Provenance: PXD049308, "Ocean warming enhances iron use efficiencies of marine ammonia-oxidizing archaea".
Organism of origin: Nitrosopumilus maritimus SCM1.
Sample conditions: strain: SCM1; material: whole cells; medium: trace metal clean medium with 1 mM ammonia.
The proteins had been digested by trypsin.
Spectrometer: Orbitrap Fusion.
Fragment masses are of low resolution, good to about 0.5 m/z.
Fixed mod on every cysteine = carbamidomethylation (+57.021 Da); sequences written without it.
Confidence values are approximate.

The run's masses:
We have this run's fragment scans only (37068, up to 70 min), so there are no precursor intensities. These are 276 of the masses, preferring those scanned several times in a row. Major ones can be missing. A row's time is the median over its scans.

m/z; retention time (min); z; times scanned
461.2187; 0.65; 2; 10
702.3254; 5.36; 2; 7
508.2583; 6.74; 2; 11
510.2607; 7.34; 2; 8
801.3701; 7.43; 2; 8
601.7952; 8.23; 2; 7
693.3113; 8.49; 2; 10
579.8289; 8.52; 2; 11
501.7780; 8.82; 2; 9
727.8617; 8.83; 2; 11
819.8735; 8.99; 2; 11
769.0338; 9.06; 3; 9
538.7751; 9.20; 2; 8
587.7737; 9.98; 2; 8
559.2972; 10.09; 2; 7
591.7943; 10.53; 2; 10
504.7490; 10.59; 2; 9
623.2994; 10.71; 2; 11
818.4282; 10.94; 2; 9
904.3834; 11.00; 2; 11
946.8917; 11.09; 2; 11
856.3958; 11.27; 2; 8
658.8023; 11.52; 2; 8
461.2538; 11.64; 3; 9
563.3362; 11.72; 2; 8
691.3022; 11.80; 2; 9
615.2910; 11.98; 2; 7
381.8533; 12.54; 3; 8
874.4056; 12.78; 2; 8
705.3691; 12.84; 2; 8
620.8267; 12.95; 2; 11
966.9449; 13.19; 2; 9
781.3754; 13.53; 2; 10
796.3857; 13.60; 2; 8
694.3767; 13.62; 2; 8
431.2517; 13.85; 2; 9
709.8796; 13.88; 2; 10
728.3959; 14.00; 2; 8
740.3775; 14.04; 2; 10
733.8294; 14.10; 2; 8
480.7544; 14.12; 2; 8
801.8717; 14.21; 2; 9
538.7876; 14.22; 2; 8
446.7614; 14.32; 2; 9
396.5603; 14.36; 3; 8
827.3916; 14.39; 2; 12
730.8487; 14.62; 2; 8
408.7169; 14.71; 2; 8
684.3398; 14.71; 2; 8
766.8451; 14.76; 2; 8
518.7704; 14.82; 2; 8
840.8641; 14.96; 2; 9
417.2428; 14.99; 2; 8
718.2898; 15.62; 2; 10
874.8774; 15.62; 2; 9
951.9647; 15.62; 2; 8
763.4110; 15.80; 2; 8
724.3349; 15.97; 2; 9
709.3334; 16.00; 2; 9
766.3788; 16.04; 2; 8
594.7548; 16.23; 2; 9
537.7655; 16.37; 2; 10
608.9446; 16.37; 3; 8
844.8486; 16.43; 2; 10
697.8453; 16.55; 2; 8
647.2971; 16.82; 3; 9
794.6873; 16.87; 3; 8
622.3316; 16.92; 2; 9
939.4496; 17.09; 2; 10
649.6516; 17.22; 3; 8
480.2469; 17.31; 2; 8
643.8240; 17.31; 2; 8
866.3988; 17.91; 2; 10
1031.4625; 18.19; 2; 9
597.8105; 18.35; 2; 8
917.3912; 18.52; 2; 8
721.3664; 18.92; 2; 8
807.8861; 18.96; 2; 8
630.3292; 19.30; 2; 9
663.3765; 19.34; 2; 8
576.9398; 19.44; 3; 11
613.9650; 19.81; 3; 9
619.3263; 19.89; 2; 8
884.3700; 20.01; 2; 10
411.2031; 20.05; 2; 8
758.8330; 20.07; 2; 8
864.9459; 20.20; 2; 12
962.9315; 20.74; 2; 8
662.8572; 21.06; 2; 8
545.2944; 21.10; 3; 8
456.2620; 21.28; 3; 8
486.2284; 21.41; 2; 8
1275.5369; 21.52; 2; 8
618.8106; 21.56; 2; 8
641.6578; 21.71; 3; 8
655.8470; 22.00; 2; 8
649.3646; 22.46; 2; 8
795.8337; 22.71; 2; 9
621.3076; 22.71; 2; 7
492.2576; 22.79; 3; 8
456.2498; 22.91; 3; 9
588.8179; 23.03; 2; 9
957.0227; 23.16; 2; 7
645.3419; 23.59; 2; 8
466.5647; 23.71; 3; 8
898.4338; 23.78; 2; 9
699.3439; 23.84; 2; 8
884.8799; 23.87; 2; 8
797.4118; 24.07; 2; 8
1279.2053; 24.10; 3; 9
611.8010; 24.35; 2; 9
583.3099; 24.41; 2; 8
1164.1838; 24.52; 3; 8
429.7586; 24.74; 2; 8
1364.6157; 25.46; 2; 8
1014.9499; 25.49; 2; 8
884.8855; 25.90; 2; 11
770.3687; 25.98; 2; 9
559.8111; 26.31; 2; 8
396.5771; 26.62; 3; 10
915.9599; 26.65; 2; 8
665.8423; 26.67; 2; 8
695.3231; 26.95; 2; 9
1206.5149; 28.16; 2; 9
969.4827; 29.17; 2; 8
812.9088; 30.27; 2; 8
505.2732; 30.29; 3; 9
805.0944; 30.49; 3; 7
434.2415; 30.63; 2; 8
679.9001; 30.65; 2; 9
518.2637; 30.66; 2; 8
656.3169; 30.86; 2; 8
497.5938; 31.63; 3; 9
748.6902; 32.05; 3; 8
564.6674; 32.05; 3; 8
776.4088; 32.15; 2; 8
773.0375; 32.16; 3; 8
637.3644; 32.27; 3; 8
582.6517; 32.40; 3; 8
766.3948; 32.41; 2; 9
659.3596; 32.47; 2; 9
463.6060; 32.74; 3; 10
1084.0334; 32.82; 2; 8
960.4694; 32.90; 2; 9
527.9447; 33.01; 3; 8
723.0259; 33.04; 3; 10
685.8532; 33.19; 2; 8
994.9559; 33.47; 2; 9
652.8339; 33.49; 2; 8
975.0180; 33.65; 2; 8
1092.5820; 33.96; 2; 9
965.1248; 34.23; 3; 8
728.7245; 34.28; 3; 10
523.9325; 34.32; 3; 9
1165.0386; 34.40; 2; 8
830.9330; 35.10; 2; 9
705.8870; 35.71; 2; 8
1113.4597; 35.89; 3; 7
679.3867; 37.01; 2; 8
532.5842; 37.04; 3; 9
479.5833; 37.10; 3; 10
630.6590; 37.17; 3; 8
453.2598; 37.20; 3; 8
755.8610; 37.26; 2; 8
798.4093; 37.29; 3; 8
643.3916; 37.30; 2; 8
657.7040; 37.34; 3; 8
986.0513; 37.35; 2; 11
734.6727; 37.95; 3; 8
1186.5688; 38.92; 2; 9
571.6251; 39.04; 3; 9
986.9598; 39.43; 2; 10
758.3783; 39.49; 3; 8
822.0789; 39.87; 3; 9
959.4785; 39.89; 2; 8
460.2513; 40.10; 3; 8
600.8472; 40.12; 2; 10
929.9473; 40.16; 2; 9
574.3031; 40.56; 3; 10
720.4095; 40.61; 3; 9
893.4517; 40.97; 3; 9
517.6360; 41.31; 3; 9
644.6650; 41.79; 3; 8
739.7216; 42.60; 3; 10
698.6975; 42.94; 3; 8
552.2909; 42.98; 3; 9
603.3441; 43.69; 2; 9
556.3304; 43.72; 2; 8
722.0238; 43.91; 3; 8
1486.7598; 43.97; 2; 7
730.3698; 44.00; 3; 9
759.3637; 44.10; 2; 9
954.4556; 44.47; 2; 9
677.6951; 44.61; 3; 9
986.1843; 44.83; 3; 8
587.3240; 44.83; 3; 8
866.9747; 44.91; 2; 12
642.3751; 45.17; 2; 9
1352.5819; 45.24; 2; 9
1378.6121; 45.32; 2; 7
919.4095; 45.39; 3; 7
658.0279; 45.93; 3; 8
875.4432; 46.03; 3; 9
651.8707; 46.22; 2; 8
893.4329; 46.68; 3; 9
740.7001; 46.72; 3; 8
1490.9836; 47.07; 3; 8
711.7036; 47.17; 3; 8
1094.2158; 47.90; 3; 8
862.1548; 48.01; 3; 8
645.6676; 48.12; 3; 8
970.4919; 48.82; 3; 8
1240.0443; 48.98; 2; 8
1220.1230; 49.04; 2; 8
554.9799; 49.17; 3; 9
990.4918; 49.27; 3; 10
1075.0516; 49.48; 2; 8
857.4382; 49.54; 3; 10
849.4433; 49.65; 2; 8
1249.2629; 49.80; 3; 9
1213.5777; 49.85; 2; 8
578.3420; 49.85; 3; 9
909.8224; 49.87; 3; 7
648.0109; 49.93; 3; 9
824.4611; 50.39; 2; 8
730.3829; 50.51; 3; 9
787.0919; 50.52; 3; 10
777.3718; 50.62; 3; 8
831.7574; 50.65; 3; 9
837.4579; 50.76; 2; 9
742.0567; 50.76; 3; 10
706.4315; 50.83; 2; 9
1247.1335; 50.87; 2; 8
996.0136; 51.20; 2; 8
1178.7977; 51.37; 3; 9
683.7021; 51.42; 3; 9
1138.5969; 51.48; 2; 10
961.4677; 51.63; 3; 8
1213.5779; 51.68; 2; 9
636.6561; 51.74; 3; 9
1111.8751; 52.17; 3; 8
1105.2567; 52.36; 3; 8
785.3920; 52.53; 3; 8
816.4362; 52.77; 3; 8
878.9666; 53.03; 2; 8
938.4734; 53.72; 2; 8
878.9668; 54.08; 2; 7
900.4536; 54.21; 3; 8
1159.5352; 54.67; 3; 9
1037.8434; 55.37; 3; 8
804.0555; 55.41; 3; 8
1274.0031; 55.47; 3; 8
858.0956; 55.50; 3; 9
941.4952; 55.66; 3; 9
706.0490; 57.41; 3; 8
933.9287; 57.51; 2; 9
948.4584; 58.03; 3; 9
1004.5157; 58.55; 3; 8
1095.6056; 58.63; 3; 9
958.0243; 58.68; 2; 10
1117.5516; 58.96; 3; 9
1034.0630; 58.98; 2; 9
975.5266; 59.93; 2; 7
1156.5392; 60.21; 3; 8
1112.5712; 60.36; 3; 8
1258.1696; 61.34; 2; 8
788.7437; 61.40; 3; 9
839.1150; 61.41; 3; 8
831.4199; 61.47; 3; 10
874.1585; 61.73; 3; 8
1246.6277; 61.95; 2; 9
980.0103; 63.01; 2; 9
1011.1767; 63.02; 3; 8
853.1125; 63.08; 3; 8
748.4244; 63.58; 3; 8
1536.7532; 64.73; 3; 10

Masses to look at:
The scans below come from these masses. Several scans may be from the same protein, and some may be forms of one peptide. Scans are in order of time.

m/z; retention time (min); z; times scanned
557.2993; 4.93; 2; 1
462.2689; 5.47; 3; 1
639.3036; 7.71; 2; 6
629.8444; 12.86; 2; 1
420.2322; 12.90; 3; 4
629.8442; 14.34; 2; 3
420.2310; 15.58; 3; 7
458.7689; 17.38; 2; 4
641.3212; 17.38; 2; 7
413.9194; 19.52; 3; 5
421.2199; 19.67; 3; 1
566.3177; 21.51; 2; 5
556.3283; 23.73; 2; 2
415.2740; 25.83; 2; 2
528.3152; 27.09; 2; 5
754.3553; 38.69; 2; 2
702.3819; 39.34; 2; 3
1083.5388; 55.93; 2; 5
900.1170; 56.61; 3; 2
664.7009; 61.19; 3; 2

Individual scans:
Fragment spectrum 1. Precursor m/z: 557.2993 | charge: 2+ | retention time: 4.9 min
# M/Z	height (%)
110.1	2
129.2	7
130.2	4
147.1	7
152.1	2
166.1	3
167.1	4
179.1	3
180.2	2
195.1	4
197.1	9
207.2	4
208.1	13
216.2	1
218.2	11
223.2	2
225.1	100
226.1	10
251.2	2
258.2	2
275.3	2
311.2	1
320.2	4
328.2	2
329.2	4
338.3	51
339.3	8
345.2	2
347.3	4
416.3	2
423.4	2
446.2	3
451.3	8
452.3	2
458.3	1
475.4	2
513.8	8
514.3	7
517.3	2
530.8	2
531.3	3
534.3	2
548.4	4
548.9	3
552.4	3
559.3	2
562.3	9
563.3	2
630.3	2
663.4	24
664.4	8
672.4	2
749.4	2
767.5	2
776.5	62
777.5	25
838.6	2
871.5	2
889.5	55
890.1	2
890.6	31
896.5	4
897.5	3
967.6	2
Assignment: SHIITSQEAK
Probability correct: 99%
Other possibilities: none found
Protein: Large ribosomal subunit protein uL5 (rpl5, A9A5I2)
Fragment annotation: 110.1 immonium H, 129.2 y1-18, 147.1 y1, 197.1 a2, 207.2 b2-18, 208.1 b2-17, 218.2 y2, 225.1 b2, 320.2 b3-18, 329.2 y3-18, 338.3 b3, 347.3 y3, 423.4 a4, 451.3 b4, 452.3 b4 13C, 475.4 y4, 513.8 y9^2+, 534.3 b5-18, 548.4 prec-18^2+, 552.4 b5, 562.3 y5, 563.3 y5 13C, 663.4 y6, 664.4 y6 13C, 749.4 b7-18, 767.5 b7, 776.5 y7, 777.5 y7 13C, 889.5 y8, 896.5 b8, 967.6 b9

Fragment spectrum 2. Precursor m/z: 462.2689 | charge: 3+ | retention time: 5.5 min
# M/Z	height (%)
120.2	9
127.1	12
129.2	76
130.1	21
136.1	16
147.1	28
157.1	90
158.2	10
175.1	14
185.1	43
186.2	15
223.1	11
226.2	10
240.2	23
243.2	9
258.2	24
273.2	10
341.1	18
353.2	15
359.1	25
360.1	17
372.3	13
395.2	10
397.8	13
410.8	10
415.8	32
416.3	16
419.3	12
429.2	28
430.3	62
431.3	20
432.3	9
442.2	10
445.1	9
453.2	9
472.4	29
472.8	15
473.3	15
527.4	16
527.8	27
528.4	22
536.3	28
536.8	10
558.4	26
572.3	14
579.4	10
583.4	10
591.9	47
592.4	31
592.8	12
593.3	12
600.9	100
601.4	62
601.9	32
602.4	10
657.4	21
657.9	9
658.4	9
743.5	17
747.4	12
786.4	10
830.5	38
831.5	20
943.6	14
Assignment: ALEQISGKKPSAR
Probability correct: 99%
Other possibilities: none found
Protein: Large ribosomal subunit protein uL5 (rpl5, A9A5I2)
Fragment annotation: 157.1 a2 or y1-18, 175.1 y1, 185.1 b2, 372.3 y7^2+, 415.8 y8^2+, 430.3 y4, 431.3 y4 13C, 442.2 b4, 472.4 y9^2+, 536.3 y10^2+, 558.4 y5, 600.9 y11^2+, 657.4 y12^2+, 743.5 y7, 830.5 y8, 831.5 y8 13C, 943.6 y9

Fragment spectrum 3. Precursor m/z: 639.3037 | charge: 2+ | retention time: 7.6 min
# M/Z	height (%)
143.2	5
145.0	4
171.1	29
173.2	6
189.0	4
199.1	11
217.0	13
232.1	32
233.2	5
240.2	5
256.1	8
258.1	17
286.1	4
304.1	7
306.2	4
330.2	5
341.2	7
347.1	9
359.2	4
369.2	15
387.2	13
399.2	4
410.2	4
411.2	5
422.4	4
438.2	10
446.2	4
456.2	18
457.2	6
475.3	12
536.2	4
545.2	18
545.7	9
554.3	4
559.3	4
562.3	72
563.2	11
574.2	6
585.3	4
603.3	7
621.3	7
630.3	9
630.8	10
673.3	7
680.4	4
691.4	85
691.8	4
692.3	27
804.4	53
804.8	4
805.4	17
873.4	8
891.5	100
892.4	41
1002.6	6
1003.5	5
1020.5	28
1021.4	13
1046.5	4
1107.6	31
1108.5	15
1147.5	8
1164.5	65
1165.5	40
Assignment: IGSESLESQDGR
Probability correct: 99%
Other possibilities: none found
Protein: DNA/RNA-binding protein Alba (albA, A9A323)
Fragment annotation: 143.2 a2, 171.1 b2, 232.1 y2, 240.2 b3-18, 258.1 b3, 330.2 y3-17, 347.1 y3, 359.2 a4, 369.2 b4-18, 387.2 b4, 456.2 b5-18, 475.3 y4, 545.2 y5-17 or y10-18^2+, 554.3 y10^2+, 559.3 a6, 562.3 y5, 563.2 y5 13C, 630.3 prec-18^2+, 673.3 y6-18, 691.4 y6, 804.4 y7, 873.4 y8-18, 891.5 y8, 892.4 y8 13C, 1002.6 y9-18, 1020.5 y9, 1021.4 y9 13C, 1046.5 b10, 1107.6 y10, 1108.5 y10 13C, 1147.5 y11-17, 1164.5 y11, 1165.5 y11 13C

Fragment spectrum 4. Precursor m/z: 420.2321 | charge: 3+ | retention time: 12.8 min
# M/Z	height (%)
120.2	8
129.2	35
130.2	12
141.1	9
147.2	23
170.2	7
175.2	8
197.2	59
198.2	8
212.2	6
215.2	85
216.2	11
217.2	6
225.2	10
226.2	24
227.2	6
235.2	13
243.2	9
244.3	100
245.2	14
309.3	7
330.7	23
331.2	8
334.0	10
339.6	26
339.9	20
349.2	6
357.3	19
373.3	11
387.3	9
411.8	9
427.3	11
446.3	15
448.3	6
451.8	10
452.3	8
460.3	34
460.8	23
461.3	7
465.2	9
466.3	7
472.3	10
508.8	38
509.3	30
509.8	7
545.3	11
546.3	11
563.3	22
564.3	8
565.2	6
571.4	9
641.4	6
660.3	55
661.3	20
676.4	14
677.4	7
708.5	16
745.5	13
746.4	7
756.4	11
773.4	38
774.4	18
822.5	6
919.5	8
Assignment: ELPPNHVDIPK
Probability correct: 99%
Other possibilities: none found
Protein: Blue (Type 1) copper domain protein (Nmar_0815, A9A5K0)
Fragment annotation: 129.2 y1-18, 147.2 y1, 215.2 a2, 225.2 b2-18, 226.2 y2-18 or b2-17, 243.2 b2, 244.3 y2, 357.3 y3, 411.8 y7^2+, 460.3 y8^2+, 472.3 y4, 571.4 y5, 708.5 y6, 822.5 y7, 919.5 y8

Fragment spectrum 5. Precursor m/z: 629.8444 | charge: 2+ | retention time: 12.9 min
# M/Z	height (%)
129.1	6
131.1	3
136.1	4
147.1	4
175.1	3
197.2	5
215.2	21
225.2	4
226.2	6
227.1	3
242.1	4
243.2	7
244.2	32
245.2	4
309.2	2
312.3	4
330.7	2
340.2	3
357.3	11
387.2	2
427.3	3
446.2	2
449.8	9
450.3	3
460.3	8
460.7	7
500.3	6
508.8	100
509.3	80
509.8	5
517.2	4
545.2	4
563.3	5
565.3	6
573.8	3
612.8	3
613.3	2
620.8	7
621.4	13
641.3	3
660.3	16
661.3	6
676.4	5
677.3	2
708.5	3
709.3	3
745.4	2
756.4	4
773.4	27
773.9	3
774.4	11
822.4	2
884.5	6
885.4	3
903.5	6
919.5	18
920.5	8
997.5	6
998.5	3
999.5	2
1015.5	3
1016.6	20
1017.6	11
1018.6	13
The same neutral mass as scan 4, in a different charge state and at about the same time. The peaks in common include that scan's b2, y1, y2, y3, y6, y7 and y8.
Assignment: ELPPNHVDIPK
Probability correct: 99%
Other possibilities: none found
Protein: Blue (Type 1) copper domain protein (Nmar_0815, A9A5K0)
Fragment annotation: 129.1 y1-18, 147.1 y1, 215.2 a2, 225.2 b2-18, 243.2 b2, 244.2 y2, 312.3 a3, 357.3 y3, 508.8 y9^2+, 660.3 a6, 708.5 y6, 822.4 y7, 884.5 b8-18, 919.5 y8, 920.5 y8 13C, 997.5 b9-18, 1015.5 b9, 1016.6 y9, 1017.6 y9 13C

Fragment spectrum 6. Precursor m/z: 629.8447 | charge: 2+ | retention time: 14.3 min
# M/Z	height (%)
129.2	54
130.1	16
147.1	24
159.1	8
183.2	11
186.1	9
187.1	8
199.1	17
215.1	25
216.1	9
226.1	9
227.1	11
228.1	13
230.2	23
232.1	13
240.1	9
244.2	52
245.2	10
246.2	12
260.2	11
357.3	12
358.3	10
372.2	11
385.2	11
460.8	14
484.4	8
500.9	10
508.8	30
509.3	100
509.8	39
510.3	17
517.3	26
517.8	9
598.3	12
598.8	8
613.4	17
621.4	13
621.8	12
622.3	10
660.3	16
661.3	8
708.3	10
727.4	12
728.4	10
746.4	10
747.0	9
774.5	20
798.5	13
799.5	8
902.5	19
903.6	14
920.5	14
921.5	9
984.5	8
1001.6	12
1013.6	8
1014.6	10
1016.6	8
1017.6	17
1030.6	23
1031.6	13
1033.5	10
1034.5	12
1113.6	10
Same neutral mass as scan 4, at another charge, but 2 min later. Recurring here: that scan's y1, y2, y3 and y6.
Assignment: ELPPNHVDIPK
Probability correct: 99%
Other possibilities: none found
Protein: Blue (Type 1) copper domain protein (Nmar_0815, A9A5K0)
Fragment annotation: 129.2 y1-18, 147.1 y1, 215.1 a2, 226.1 y2-18 or b2-17, 227.1 y2-17, 244.2 y2, 357.3 y3, 708.3 y6, 902.5 b8, 903.6 b8 13C, 1016.6 y9

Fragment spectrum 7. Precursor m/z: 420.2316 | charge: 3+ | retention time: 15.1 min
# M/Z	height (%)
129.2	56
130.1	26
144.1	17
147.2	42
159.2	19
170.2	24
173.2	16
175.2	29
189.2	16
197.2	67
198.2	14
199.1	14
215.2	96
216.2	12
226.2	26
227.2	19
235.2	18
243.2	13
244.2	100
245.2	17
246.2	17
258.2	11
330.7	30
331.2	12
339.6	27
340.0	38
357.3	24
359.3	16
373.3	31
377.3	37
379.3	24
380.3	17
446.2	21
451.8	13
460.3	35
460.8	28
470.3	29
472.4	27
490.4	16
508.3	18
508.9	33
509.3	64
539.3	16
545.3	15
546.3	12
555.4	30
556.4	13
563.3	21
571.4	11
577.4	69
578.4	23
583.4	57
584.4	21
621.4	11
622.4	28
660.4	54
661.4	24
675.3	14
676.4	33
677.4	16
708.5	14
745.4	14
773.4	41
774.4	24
The same neutral mass as scan 5, in a different charge state, but 2 min later. Recurring here: scan 5's b2, y1, y2, y3 and y6.
Assignment: ELPPNHVDIPK
Probability correct: 99%
Other possibilities: none found
Protein: Blue (Type 1) copper domain protein (Nmar_0815, A9A5K0)
Fragment annotation: 129.2 y1-18, 147.2 y1, 215.2 a2, 243.2 b2, 244.2 y2, 340.0 y9^3+ or b3, 357.3 y3, 460.3 y8^2+, 472.4 y4, 508.3 b9^2+, 571.4 y5, 708.5 y6

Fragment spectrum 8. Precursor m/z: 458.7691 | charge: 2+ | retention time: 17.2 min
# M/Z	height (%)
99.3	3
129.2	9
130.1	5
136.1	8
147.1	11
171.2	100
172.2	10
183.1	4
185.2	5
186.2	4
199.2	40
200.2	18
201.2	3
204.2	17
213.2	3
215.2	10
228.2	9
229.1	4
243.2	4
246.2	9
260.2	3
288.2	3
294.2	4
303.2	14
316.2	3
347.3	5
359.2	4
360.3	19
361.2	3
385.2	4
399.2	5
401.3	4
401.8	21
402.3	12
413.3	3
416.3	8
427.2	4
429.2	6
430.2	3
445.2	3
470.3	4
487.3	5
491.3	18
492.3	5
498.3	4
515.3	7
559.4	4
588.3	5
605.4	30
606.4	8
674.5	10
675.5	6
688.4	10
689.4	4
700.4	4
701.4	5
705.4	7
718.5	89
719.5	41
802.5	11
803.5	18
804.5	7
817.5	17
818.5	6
Assignment: VVLNMGVGK
Probability correct: 99%
Other possibilities: none found
Protein: Large ribosomal subunit protein uL5 (rpl5, A9A5I2)
Fragment annotation: 129.2 y1-18, 147.1 y1, 171.2 a2, 199.2 b2, 204.2 y2, 246.2 y5^2+, 294.2 b3-18, 303.2 y3, 360.3 y4, 361.2 y4 13C, 491.3 y5, 492.3 y5 13C, 588.3 y6-17, 605.4 y6, 606.4 y6 13C, 700.4 y7-18, 701.4 y7-17, 718.5 y7, 719.5 y7 13C, 817.5 y8, 818.5 y8 13C

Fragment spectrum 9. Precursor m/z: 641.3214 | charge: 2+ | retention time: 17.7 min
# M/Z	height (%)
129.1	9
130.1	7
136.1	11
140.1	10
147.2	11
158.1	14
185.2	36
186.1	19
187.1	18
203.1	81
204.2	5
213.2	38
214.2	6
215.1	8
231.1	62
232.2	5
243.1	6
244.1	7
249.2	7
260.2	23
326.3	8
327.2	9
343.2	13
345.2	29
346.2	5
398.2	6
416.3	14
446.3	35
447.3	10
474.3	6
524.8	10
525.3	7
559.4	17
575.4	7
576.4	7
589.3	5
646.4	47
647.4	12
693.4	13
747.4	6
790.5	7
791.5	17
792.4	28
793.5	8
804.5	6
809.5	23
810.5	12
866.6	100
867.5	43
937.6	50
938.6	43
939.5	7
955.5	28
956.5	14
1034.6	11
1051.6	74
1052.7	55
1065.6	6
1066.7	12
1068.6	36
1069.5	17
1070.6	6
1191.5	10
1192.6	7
Assignment: TENAGYSIGEIK
Probability correct: 99%
Other possibilities: none found
Protein: DNA/RNA-binding protein Alba (albA, A9A323)
Fragment annotation: 129.1 y1-18, 136.1 immonium Y, 147.2 y1, 203.1 a2, 213.2 b2-18, 231.1 b2, 243.1 y2-17, 260.2 y2, 327.2 b3-18, 345.2 b3, 398.2 b4-18, 416.3 b4, 446.3 y4, 447.3 y4 13C, 559.4 y5, 646.4 y6, 647.4 y6 13C, 791.5 y7-18, 792.4 y7-17, 793.5 y7-17 13C, 809.5 y7, 810.5 y7 13C, 866.6 y8, 867.5 y8 13C, 937.6 y9, 1034.6 y10-17, 1051.6 y10, 1052.7 y10 13C

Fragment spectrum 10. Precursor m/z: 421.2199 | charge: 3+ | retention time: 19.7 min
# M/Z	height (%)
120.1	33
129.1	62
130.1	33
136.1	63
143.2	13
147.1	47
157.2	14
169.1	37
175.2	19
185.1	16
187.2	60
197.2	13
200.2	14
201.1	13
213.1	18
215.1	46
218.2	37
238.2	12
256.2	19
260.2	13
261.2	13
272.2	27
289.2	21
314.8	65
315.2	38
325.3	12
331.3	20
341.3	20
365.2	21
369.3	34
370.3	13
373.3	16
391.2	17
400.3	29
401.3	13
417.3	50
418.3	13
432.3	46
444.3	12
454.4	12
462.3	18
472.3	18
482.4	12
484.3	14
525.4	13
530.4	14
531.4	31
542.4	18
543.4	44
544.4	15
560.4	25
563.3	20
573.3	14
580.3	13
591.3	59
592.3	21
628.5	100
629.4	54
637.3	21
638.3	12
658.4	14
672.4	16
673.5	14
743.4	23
Assignment: NIHFLGYQNR
Probability correct: 99%
Other possibilities: none found
Protein: Glycosyl transferase group 1 (Nmar_0116, A9A155)
Fragment annotation: 120.1 immonium F, 136.1 immonium Y, 175.2 y1, 200.2 a2, 272.2 y2-17, 289.2 y2, 365.2 b3, 417.3 y3, 418.3 y3 13C, 580.3 y4, 637.3 y5

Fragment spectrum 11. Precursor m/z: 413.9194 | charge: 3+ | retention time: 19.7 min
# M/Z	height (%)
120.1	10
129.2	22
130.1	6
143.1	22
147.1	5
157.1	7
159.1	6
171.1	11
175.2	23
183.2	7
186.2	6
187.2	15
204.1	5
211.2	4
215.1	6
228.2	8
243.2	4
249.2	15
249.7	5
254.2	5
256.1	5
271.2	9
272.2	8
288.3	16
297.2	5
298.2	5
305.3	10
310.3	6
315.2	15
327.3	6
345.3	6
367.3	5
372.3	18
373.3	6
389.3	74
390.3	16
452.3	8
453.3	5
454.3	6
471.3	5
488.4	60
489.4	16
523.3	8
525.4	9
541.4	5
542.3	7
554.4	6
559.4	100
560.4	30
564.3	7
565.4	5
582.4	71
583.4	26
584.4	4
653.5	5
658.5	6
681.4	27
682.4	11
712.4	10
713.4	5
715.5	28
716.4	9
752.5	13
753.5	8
Assignment: KGEPIGVAVTIR
Probability correct: 99%
Other possibilities: none found
Protein: Large ribosomal subunit protein uL5 (rpl5, A9A5I2)
Fragment annotation: 175.2 y1, 186.2 b2, 271.2 y2-17, 288.3 y2, 297.2 b3-18, 315.2 b3, 372.3 y3-17, 373.3 y3-17 13C, 389.3 y3, 390.3 y3 13C, 471.3 y4-17, 488.4 y4, 489.4 y4 13C, 525.4 b5, 541.4 y5-18, 559.4 y5, 560.4 y5 13C, 582.4 b6, 583.4 b6 13C, 658.5 y6, 681.4 b7, 682.4 b7 13C, 715.5 y7, 716.4 y7 13C, 752.5 b8

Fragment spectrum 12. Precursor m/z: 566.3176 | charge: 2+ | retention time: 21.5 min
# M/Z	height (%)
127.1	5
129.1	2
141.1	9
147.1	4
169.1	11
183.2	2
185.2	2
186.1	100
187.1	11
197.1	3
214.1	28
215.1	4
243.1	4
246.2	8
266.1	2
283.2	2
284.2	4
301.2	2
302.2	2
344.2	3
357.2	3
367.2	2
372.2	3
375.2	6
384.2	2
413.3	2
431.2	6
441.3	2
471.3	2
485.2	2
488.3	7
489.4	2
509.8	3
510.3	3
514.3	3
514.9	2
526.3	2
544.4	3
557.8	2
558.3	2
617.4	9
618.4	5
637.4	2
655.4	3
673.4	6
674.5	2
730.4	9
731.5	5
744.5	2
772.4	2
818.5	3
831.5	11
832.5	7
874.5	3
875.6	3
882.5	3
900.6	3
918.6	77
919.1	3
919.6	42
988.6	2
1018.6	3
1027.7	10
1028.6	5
Assignment: NVSTIEIEVK
Probability correct: 99%
Other possibilities: none found
Protein: DNA/RNA-binding protein Alba (albA, A9A323)
Fragment annotation: 129.1 y1-18, 147.1 y1, 186.1 a2, 197.1 b2-17, 214.1 b2, 246.2 y2, 283.2 b3-18, 284.2 b3-17, 301.2 b3, 357.2 y3-18, 375.2 y3, 384.2 b4-18, 488.3 y4, 489.4 y4 13C, 617.4 y5, 730.4 y6, 731.5 y6 13C, 831.5 y7, 832.5 y7 13C, 900.6 y8-18, 918.6 y8

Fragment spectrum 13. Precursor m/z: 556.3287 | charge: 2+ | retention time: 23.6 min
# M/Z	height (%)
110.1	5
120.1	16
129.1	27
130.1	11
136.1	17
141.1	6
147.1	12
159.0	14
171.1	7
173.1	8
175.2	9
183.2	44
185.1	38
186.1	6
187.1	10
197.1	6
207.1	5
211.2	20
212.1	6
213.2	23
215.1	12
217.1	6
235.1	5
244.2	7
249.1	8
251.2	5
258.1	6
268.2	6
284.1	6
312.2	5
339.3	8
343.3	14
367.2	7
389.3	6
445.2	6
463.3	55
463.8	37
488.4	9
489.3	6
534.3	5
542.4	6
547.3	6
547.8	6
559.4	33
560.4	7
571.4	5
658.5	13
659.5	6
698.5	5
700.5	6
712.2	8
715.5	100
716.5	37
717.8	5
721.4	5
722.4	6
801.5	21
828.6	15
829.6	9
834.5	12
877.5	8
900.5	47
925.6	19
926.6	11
Compared with scan 11, the neutral mass is about 128.09 Da lighter. Recurring here: that scan's y1, y3, y4, y5, y6 and y7. Shifted by that mass: that scan's b3 to 187.1 (b2 here).
Assignment: GEPIGVAVTIR
Probability correct: 99%
Other possibilities: none found
Protein: Large ribosomal subunit protein uL5 (rpl5, A9A5I2)
Fragment annotation: 159.0 a2, 175.2 y1, 187.1 b2, 284.1 b3, 389.3 y3, 463.3 y9^2+, 488.4 y4, 542.4 y5-17, 559.4 y5, 560.4 y5 13C, 658.5 y6, 659.5 y6 13C, 698.5 y7-17, 715.5 y7, 716.5 y7 13C, 828.6 y8, 829.6 y8 13C, 925.6 y9, 926.6 y9 13C

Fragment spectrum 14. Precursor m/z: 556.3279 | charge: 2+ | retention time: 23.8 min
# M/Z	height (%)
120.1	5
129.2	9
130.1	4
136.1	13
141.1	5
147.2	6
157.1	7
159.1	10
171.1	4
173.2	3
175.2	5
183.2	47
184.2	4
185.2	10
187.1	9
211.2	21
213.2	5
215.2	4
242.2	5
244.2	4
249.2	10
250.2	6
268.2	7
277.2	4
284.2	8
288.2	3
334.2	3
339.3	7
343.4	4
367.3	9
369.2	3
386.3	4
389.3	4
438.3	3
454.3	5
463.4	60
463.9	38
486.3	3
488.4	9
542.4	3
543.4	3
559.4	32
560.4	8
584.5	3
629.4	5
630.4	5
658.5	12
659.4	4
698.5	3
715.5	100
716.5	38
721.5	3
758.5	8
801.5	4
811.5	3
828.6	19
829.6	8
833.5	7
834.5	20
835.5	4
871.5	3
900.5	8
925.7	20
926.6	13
Same precursor as scan 13 and at about the same time. The peaks in common include that scan's y3, y4, y5, y6, y7, y8, y9 and y9^2+.
Assignment: GEPIGVAVTIR
Probability correct: 99%
Other possibilities: none found
Protein: Large ribosomal subunit protein uL5 (rpl5, A9A5I2)
Fragment annotation: 157.1 y1-18, 159.1 a2, 175.2 y1, 187.1 b2, 284.2 b3, 288.2 y2, 369.2 a4, 389.3 y3, 454.3 b5, 463.4 y9^2+, 488.4 y4, 542.4 y5-17, 559.4 y5, 560.4 y5 13C, 658.5 y6, 659.4 y6 13C, 698.5 y7-17, 715.5 y7, 716.5 y7 13C, 811.5 y8-17, 828.6 y8, 829.6 y8 13C, 925.7 y9, 926.6 y9 13C

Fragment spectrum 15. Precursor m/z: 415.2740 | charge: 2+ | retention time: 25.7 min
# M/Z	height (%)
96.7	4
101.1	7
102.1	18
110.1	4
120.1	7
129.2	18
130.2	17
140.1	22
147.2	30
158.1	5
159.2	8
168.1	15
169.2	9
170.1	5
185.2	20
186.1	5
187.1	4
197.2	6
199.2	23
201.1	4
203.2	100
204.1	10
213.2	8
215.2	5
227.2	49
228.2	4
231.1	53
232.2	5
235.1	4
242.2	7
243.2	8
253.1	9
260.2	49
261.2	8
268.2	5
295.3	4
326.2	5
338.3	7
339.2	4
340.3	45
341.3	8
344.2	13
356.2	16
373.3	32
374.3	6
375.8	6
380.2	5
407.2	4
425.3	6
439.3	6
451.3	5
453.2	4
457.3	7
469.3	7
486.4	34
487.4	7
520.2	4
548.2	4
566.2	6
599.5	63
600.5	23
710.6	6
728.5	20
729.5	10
Assignment: TEILLIK
Probability correct: 99%
Other possibilities: none found
Protein: Uncharacterized protein (Nmar_1480, A9A4S2)
Fragment annotation: 129.2 y1-18, 147.2 y1, 203.2 a2, 213.2 b2-18, 231.1 b2, 242.2 y2-18, 243.2 y2-17, 260.2 y2, 326.2 b3-18, 344.2 b3, 373.3 y3, 374.3 y3 13C, 439.3 b4-18, 457.3 b4, 486.4 y4, 487.4 y4 13C, 599.5 y5, 600.5 y5 13C, 710.6 y6-18, 728.5 y6, 729.5 y6 13C

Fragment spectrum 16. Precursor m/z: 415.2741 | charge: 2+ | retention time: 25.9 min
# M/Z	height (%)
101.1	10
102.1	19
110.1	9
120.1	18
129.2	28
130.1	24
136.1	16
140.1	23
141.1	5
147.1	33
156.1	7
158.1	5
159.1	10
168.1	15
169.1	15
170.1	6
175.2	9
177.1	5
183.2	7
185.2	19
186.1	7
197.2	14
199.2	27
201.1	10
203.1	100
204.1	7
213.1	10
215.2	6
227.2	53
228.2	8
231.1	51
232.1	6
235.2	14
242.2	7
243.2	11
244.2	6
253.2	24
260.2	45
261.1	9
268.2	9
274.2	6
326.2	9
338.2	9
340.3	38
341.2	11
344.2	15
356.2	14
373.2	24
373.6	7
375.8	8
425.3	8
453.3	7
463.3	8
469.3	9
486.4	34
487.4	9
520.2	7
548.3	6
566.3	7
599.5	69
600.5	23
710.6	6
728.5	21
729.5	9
Same precursor as scan 15 and at about the same time. Shared peaks include scan 15's b2, b3, y1, y2, y3, y4, y5 and y6.
Assignment: TEILLIK
Probability correct: 99%
Other possibilities: none found
Protein: Uncharacterized protein (Nmar_1480, A9A4S2)
Fragment annotation: 129.2 y1-18, 147.1 y1, 203.1 a2, 213.1 b2-18, 231.1 b2, 242.2 y2-18, 243.2 y2-17, 260.2 y2, 326.2 b3-18, 344.2 b3, 373.2 y3, 486.4 y4, 487.4 y4 13C, 599.5 y5, 600.5 y5 13C, 710.6 y6-18, 728.5 y6, 729.5 y6 13C

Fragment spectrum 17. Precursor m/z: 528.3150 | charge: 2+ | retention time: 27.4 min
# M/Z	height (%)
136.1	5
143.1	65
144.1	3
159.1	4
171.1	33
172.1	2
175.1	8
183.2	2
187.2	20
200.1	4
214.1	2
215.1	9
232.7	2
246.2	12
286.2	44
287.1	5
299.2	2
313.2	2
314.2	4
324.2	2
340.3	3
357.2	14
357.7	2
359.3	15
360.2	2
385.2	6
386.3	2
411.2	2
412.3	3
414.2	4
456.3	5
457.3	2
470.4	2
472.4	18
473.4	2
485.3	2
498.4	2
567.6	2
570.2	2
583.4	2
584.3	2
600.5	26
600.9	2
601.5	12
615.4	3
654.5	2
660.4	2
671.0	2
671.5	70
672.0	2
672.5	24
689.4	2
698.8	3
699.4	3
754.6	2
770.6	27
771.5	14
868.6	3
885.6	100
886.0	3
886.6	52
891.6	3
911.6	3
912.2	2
Assignment: AVDVAQIIAR
Probability correct: 99%
Other possibilities: none found
Protein: DNA/RNA-binding protein Alba (albA, A9A323)
Fragment annotation: 143.1 a2, 171.1 b2, 175.1 y1, 246.2 y2, 286.2 b3, 357.2 a4, 359.3 y3, 360.2 y3 13C, 385.2 b4, 386.3 b4 13C, 456.3 b5, 457.3 b5 13C, 472.4 y4, 473.4 y4 13C, 600.5 y5, 671.5 y6, 770.6 y7, 771.5 y7 13C, 868.6 y8-17, 885.6 y8

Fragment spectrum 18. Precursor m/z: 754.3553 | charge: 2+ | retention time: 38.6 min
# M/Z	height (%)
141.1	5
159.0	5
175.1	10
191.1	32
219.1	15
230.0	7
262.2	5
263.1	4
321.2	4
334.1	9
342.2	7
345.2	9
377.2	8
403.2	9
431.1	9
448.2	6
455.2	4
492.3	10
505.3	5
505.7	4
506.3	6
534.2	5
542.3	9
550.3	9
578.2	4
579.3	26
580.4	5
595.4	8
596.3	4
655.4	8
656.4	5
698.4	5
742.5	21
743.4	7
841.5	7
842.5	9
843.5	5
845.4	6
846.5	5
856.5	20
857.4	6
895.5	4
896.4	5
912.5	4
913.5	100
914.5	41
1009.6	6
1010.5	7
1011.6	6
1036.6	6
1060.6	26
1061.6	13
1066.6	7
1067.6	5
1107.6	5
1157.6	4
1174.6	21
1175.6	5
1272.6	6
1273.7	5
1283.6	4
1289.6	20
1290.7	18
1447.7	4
Assignment: AFDNFGNYSFGIR
Probability correct: 99%
Other possibilities: none found
Protein: Large ribosomal subunit protein uL5 (rpl5, A9A5I2)
Fragment annotation: 175.1 y1, 191.1 a2, 219.1 b2, 334.1 b3, 345.2 y3, 431.1 b4-17, 448.2 b4, 492.3 y4, 578.2 b5-17, 579.3 y5, 580.4 y5 13C, 595.4 b5, 742.5 y6, 743.4 y6 13C, 856.5 y7, 857.4 y7 13C, 895.5 y8-18, 896.4 y8-17, 912.5 b8-17, 913.5 y8, 914.5 y8 13C, 1060.6 y9, 1061.6 y9 13C, 1157.6 y10-17, 1174.6 y10, 1175.6 y10 13C, 1272.6 y11-17, 1273.7 y11-17 13C, 1289.6 y11, 1290.7 y11 13C

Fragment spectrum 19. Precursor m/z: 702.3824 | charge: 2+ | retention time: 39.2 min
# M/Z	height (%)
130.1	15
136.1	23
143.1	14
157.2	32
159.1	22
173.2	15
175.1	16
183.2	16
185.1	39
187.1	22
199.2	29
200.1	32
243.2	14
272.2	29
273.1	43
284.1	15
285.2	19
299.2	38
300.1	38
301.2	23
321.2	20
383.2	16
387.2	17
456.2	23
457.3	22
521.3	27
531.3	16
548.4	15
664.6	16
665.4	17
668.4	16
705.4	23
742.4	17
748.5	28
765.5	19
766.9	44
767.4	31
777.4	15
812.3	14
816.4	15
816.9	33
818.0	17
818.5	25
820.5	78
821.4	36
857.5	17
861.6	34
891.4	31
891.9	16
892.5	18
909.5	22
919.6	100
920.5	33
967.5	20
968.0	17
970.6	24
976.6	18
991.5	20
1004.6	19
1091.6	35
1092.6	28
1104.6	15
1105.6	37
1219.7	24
Assignment: ALNWVDAITVSSK
Probability correct: 99%
Other possibilities: none found
Protein: Glycosyl transferase group 1 (Nmar_0116, A9A155)
Fragment annotation: 130.1 y1-17, 157.2 a2, 159.1 immonium W, 185.1 b2, 299.2 b3, 321.2 y3, 521.3 y5, 705.4 y7, 742.4 a7, 820.5 y8, 821.4 y8 13C, 919.6 y9, 920.5 y9 13C, 967.5 b9-17, 1105.6 y10, 1219.7 y11

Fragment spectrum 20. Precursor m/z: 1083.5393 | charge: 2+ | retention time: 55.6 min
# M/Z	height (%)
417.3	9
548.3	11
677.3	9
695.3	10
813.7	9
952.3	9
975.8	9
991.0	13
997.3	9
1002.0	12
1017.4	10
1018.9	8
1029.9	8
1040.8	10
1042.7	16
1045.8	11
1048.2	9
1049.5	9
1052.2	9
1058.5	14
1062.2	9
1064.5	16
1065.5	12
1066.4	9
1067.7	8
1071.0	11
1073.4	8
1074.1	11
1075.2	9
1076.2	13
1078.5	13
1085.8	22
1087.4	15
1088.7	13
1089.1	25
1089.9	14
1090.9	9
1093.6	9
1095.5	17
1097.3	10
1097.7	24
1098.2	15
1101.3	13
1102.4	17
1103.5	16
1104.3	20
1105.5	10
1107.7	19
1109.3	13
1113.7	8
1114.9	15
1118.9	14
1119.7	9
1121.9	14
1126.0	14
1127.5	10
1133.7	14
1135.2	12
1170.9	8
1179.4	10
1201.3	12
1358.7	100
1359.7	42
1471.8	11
Assignment: ETGFMEIPVDSFPILEDVK
Probability correct: 90%
Other possibilities: none found
Protein: Uncharacterized protein (Nmar_1480, A9A4S2)
Fragment annotation: 417.3 b4-18, 548.3 b5-18, 677.3 b6-18, 695.3 b6, 1358.7 y12, 1359.7 y12 13C, 1471.8 y13

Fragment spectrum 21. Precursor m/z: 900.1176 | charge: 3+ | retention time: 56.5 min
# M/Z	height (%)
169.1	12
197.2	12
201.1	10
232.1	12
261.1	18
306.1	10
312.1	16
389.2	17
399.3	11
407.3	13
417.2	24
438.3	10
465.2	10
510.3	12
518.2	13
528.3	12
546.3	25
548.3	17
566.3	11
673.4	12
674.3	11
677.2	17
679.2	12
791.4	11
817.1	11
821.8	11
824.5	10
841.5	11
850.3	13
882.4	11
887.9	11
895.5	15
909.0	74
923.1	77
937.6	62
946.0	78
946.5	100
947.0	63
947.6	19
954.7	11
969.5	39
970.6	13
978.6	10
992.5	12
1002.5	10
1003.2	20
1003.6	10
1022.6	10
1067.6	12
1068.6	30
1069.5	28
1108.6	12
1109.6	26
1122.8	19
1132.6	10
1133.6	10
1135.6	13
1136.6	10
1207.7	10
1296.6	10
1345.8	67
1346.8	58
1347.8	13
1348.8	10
Assignment: ETGFMEIPVDSFPILEDVKEFQK
Probability correct: 90%
Other possibilities: none found
Protein: Uncharacterized protein (Nmar_1480, A9A4S2)
Fragment annotation: 417.2 b4-18, 548.3 b5-18, 566.3 b5, 673.4 y11^2+, 677.2 b6-18 or b12^2+, 679.2 y5, 946.0 y16^2+, 1002.5 y17^2+, 1022.6 y8, 1132.6 y19^2+, 1135.6 y9, 1136.6 y9 13C, 1345.8 y11, 1346.8 y11 13C

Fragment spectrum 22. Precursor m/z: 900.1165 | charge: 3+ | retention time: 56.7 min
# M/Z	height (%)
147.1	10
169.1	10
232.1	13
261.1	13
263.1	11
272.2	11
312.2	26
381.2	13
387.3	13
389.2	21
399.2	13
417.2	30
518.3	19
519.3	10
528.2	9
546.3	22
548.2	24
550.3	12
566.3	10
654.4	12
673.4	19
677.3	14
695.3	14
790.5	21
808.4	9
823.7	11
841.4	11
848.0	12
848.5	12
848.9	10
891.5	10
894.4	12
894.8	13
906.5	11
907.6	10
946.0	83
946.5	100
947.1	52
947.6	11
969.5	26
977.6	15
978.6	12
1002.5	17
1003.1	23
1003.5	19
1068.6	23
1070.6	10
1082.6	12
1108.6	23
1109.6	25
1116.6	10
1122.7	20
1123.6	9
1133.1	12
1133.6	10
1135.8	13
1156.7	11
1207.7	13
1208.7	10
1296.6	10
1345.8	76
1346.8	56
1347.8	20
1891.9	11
The same precursor as scan 21 and at about the same time. The peaks in common include scan 21's b5, y9, y11, y11^2+, y16^2+ and y17^2+.
Assignment: ETGFMEIPVDSFPILEDVKEFQK
Probability correct: 90%
Other possibilities: none found
Protein: Uncharacterized protein (Nmar_1480, A9A4S2)
Fragment annotation: 147.1 y1, 417.2 b4-18, 548.2 b5-18, 566.3 b5, 673.4 y11^2+, 677.3 b12^2+ or b6-18, 695.3 b6, 790.5 y13^2+ or b7-18, 808.4 b7, 823.7 y21^3+, 848.0 y14^2+, 946.0 y16^2+, 1002.5 y17^2+, 1135.8 y9, 1345.8 y11, 1346.8 y11 13C

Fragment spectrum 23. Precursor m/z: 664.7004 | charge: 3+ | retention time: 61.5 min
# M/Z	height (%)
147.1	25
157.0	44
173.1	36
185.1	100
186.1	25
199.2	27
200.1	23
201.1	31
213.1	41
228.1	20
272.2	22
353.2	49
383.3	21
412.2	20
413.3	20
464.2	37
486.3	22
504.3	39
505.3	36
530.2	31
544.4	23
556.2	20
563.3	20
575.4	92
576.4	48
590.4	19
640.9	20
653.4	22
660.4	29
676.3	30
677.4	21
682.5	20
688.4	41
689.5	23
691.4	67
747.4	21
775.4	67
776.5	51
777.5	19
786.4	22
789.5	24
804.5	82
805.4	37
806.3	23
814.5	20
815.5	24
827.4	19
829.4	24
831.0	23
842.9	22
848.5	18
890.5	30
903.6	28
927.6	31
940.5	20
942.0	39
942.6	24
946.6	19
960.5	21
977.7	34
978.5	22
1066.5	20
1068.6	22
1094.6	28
Assignment: AIVQVFEGTTGLSIAATNAK as its M+1 isotope
Probability correct: 90%
Other possibilities: none found
Protein: A-type ATP synthase subunit B (atpB, A9A2Q9)
Fragment annotation: 147.1 y1, 185.1 b2, 412.2 b4, 504.3 y5, 575.4 y6, 688.4 y7, 689.5 y7 13C, 775.4 y8, 827.4 b8-17, 960.5 y19^2+

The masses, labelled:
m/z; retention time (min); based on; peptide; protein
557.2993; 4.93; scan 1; SHIITSQEAK; rpl5
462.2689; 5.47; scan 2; ALEQISGKKPSAR; rpl5
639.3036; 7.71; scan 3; IGSESLESQDGR; albA
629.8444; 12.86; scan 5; ELPPNHVDIPK; Blue (Type 1) copper domain protein (A9A5K0)
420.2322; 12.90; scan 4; ELPPNHVDIPK; Blue (Type 1) copper domain protein (A9A5K0)
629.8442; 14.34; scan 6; ELPPNHVDIPK; Blue (Type 1) copper domain protein (A9A5K0)
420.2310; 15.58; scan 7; ELPPNHVDIPK; Blue (Type 1) copper domain protein (A9A5K0)
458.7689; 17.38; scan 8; VVLNMGVGK; rpl5
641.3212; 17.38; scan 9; TENAGYSIGEIK; albA
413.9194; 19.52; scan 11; KGEPIGVAVTIR; rpl5
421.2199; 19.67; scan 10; NIHFLGYQNR; Glycosyl transferase group 1 (A9A155)
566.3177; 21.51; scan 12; NVSTIEIEVK; albA
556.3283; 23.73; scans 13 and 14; GEPIGVAVTIR; rpl5
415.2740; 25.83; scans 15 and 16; TEILLIK; Uncharacterized protein (A9A4S2)
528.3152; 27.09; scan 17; AVDVAQIIAR; albA
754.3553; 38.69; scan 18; AFDNFGNYSFGIR; rpl5
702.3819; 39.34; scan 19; ALNWVDAITVSSK; Glycosyl transferase group 1 (A9A155)
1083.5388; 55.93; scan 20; ETGFMEIPVDSFPILEDVK; Uncharacterized protein (A9A4S2)
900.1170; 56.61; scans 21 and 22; ETGFMEIPVDSFPILEDVKEFQK; Uncharacterized protein (A9A4S2)
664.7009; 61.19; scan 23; AIVQVFEGTTGLSIAATNAK as its M+1 isotope; atpB

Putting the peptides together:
- Scans 1, 2, 8, 11, 13, 14 and 18: 6 peptides of Large ribosomal subunit protein uL5 (rpl5, A9A5I2). These scans cover residues 17-25, 36-48, 61-72, 95-107 and 152-161 of its 173 residues.
- Scans 3, 9, 12 and 17: 4 peptides of DNA/RNA-binding protein Alba (albA, A9A323). These scans cover residues 45-54, 56-79 and 82-91 of its 95 residues.
- Scans 10 and 19: 2 peptides of Glycosyl transferase group 1 (Nmar_0116, A9A155). These scans cover residues 121-133 and 219-228 of its 341 residues.
- Scans 15, 16, 20, 21 and 22: 3 peptides of Uncharacterized protein (Nmar_1480, A9A4S2). These scans cover residues 66-72 and 109-131 of its 177 residues.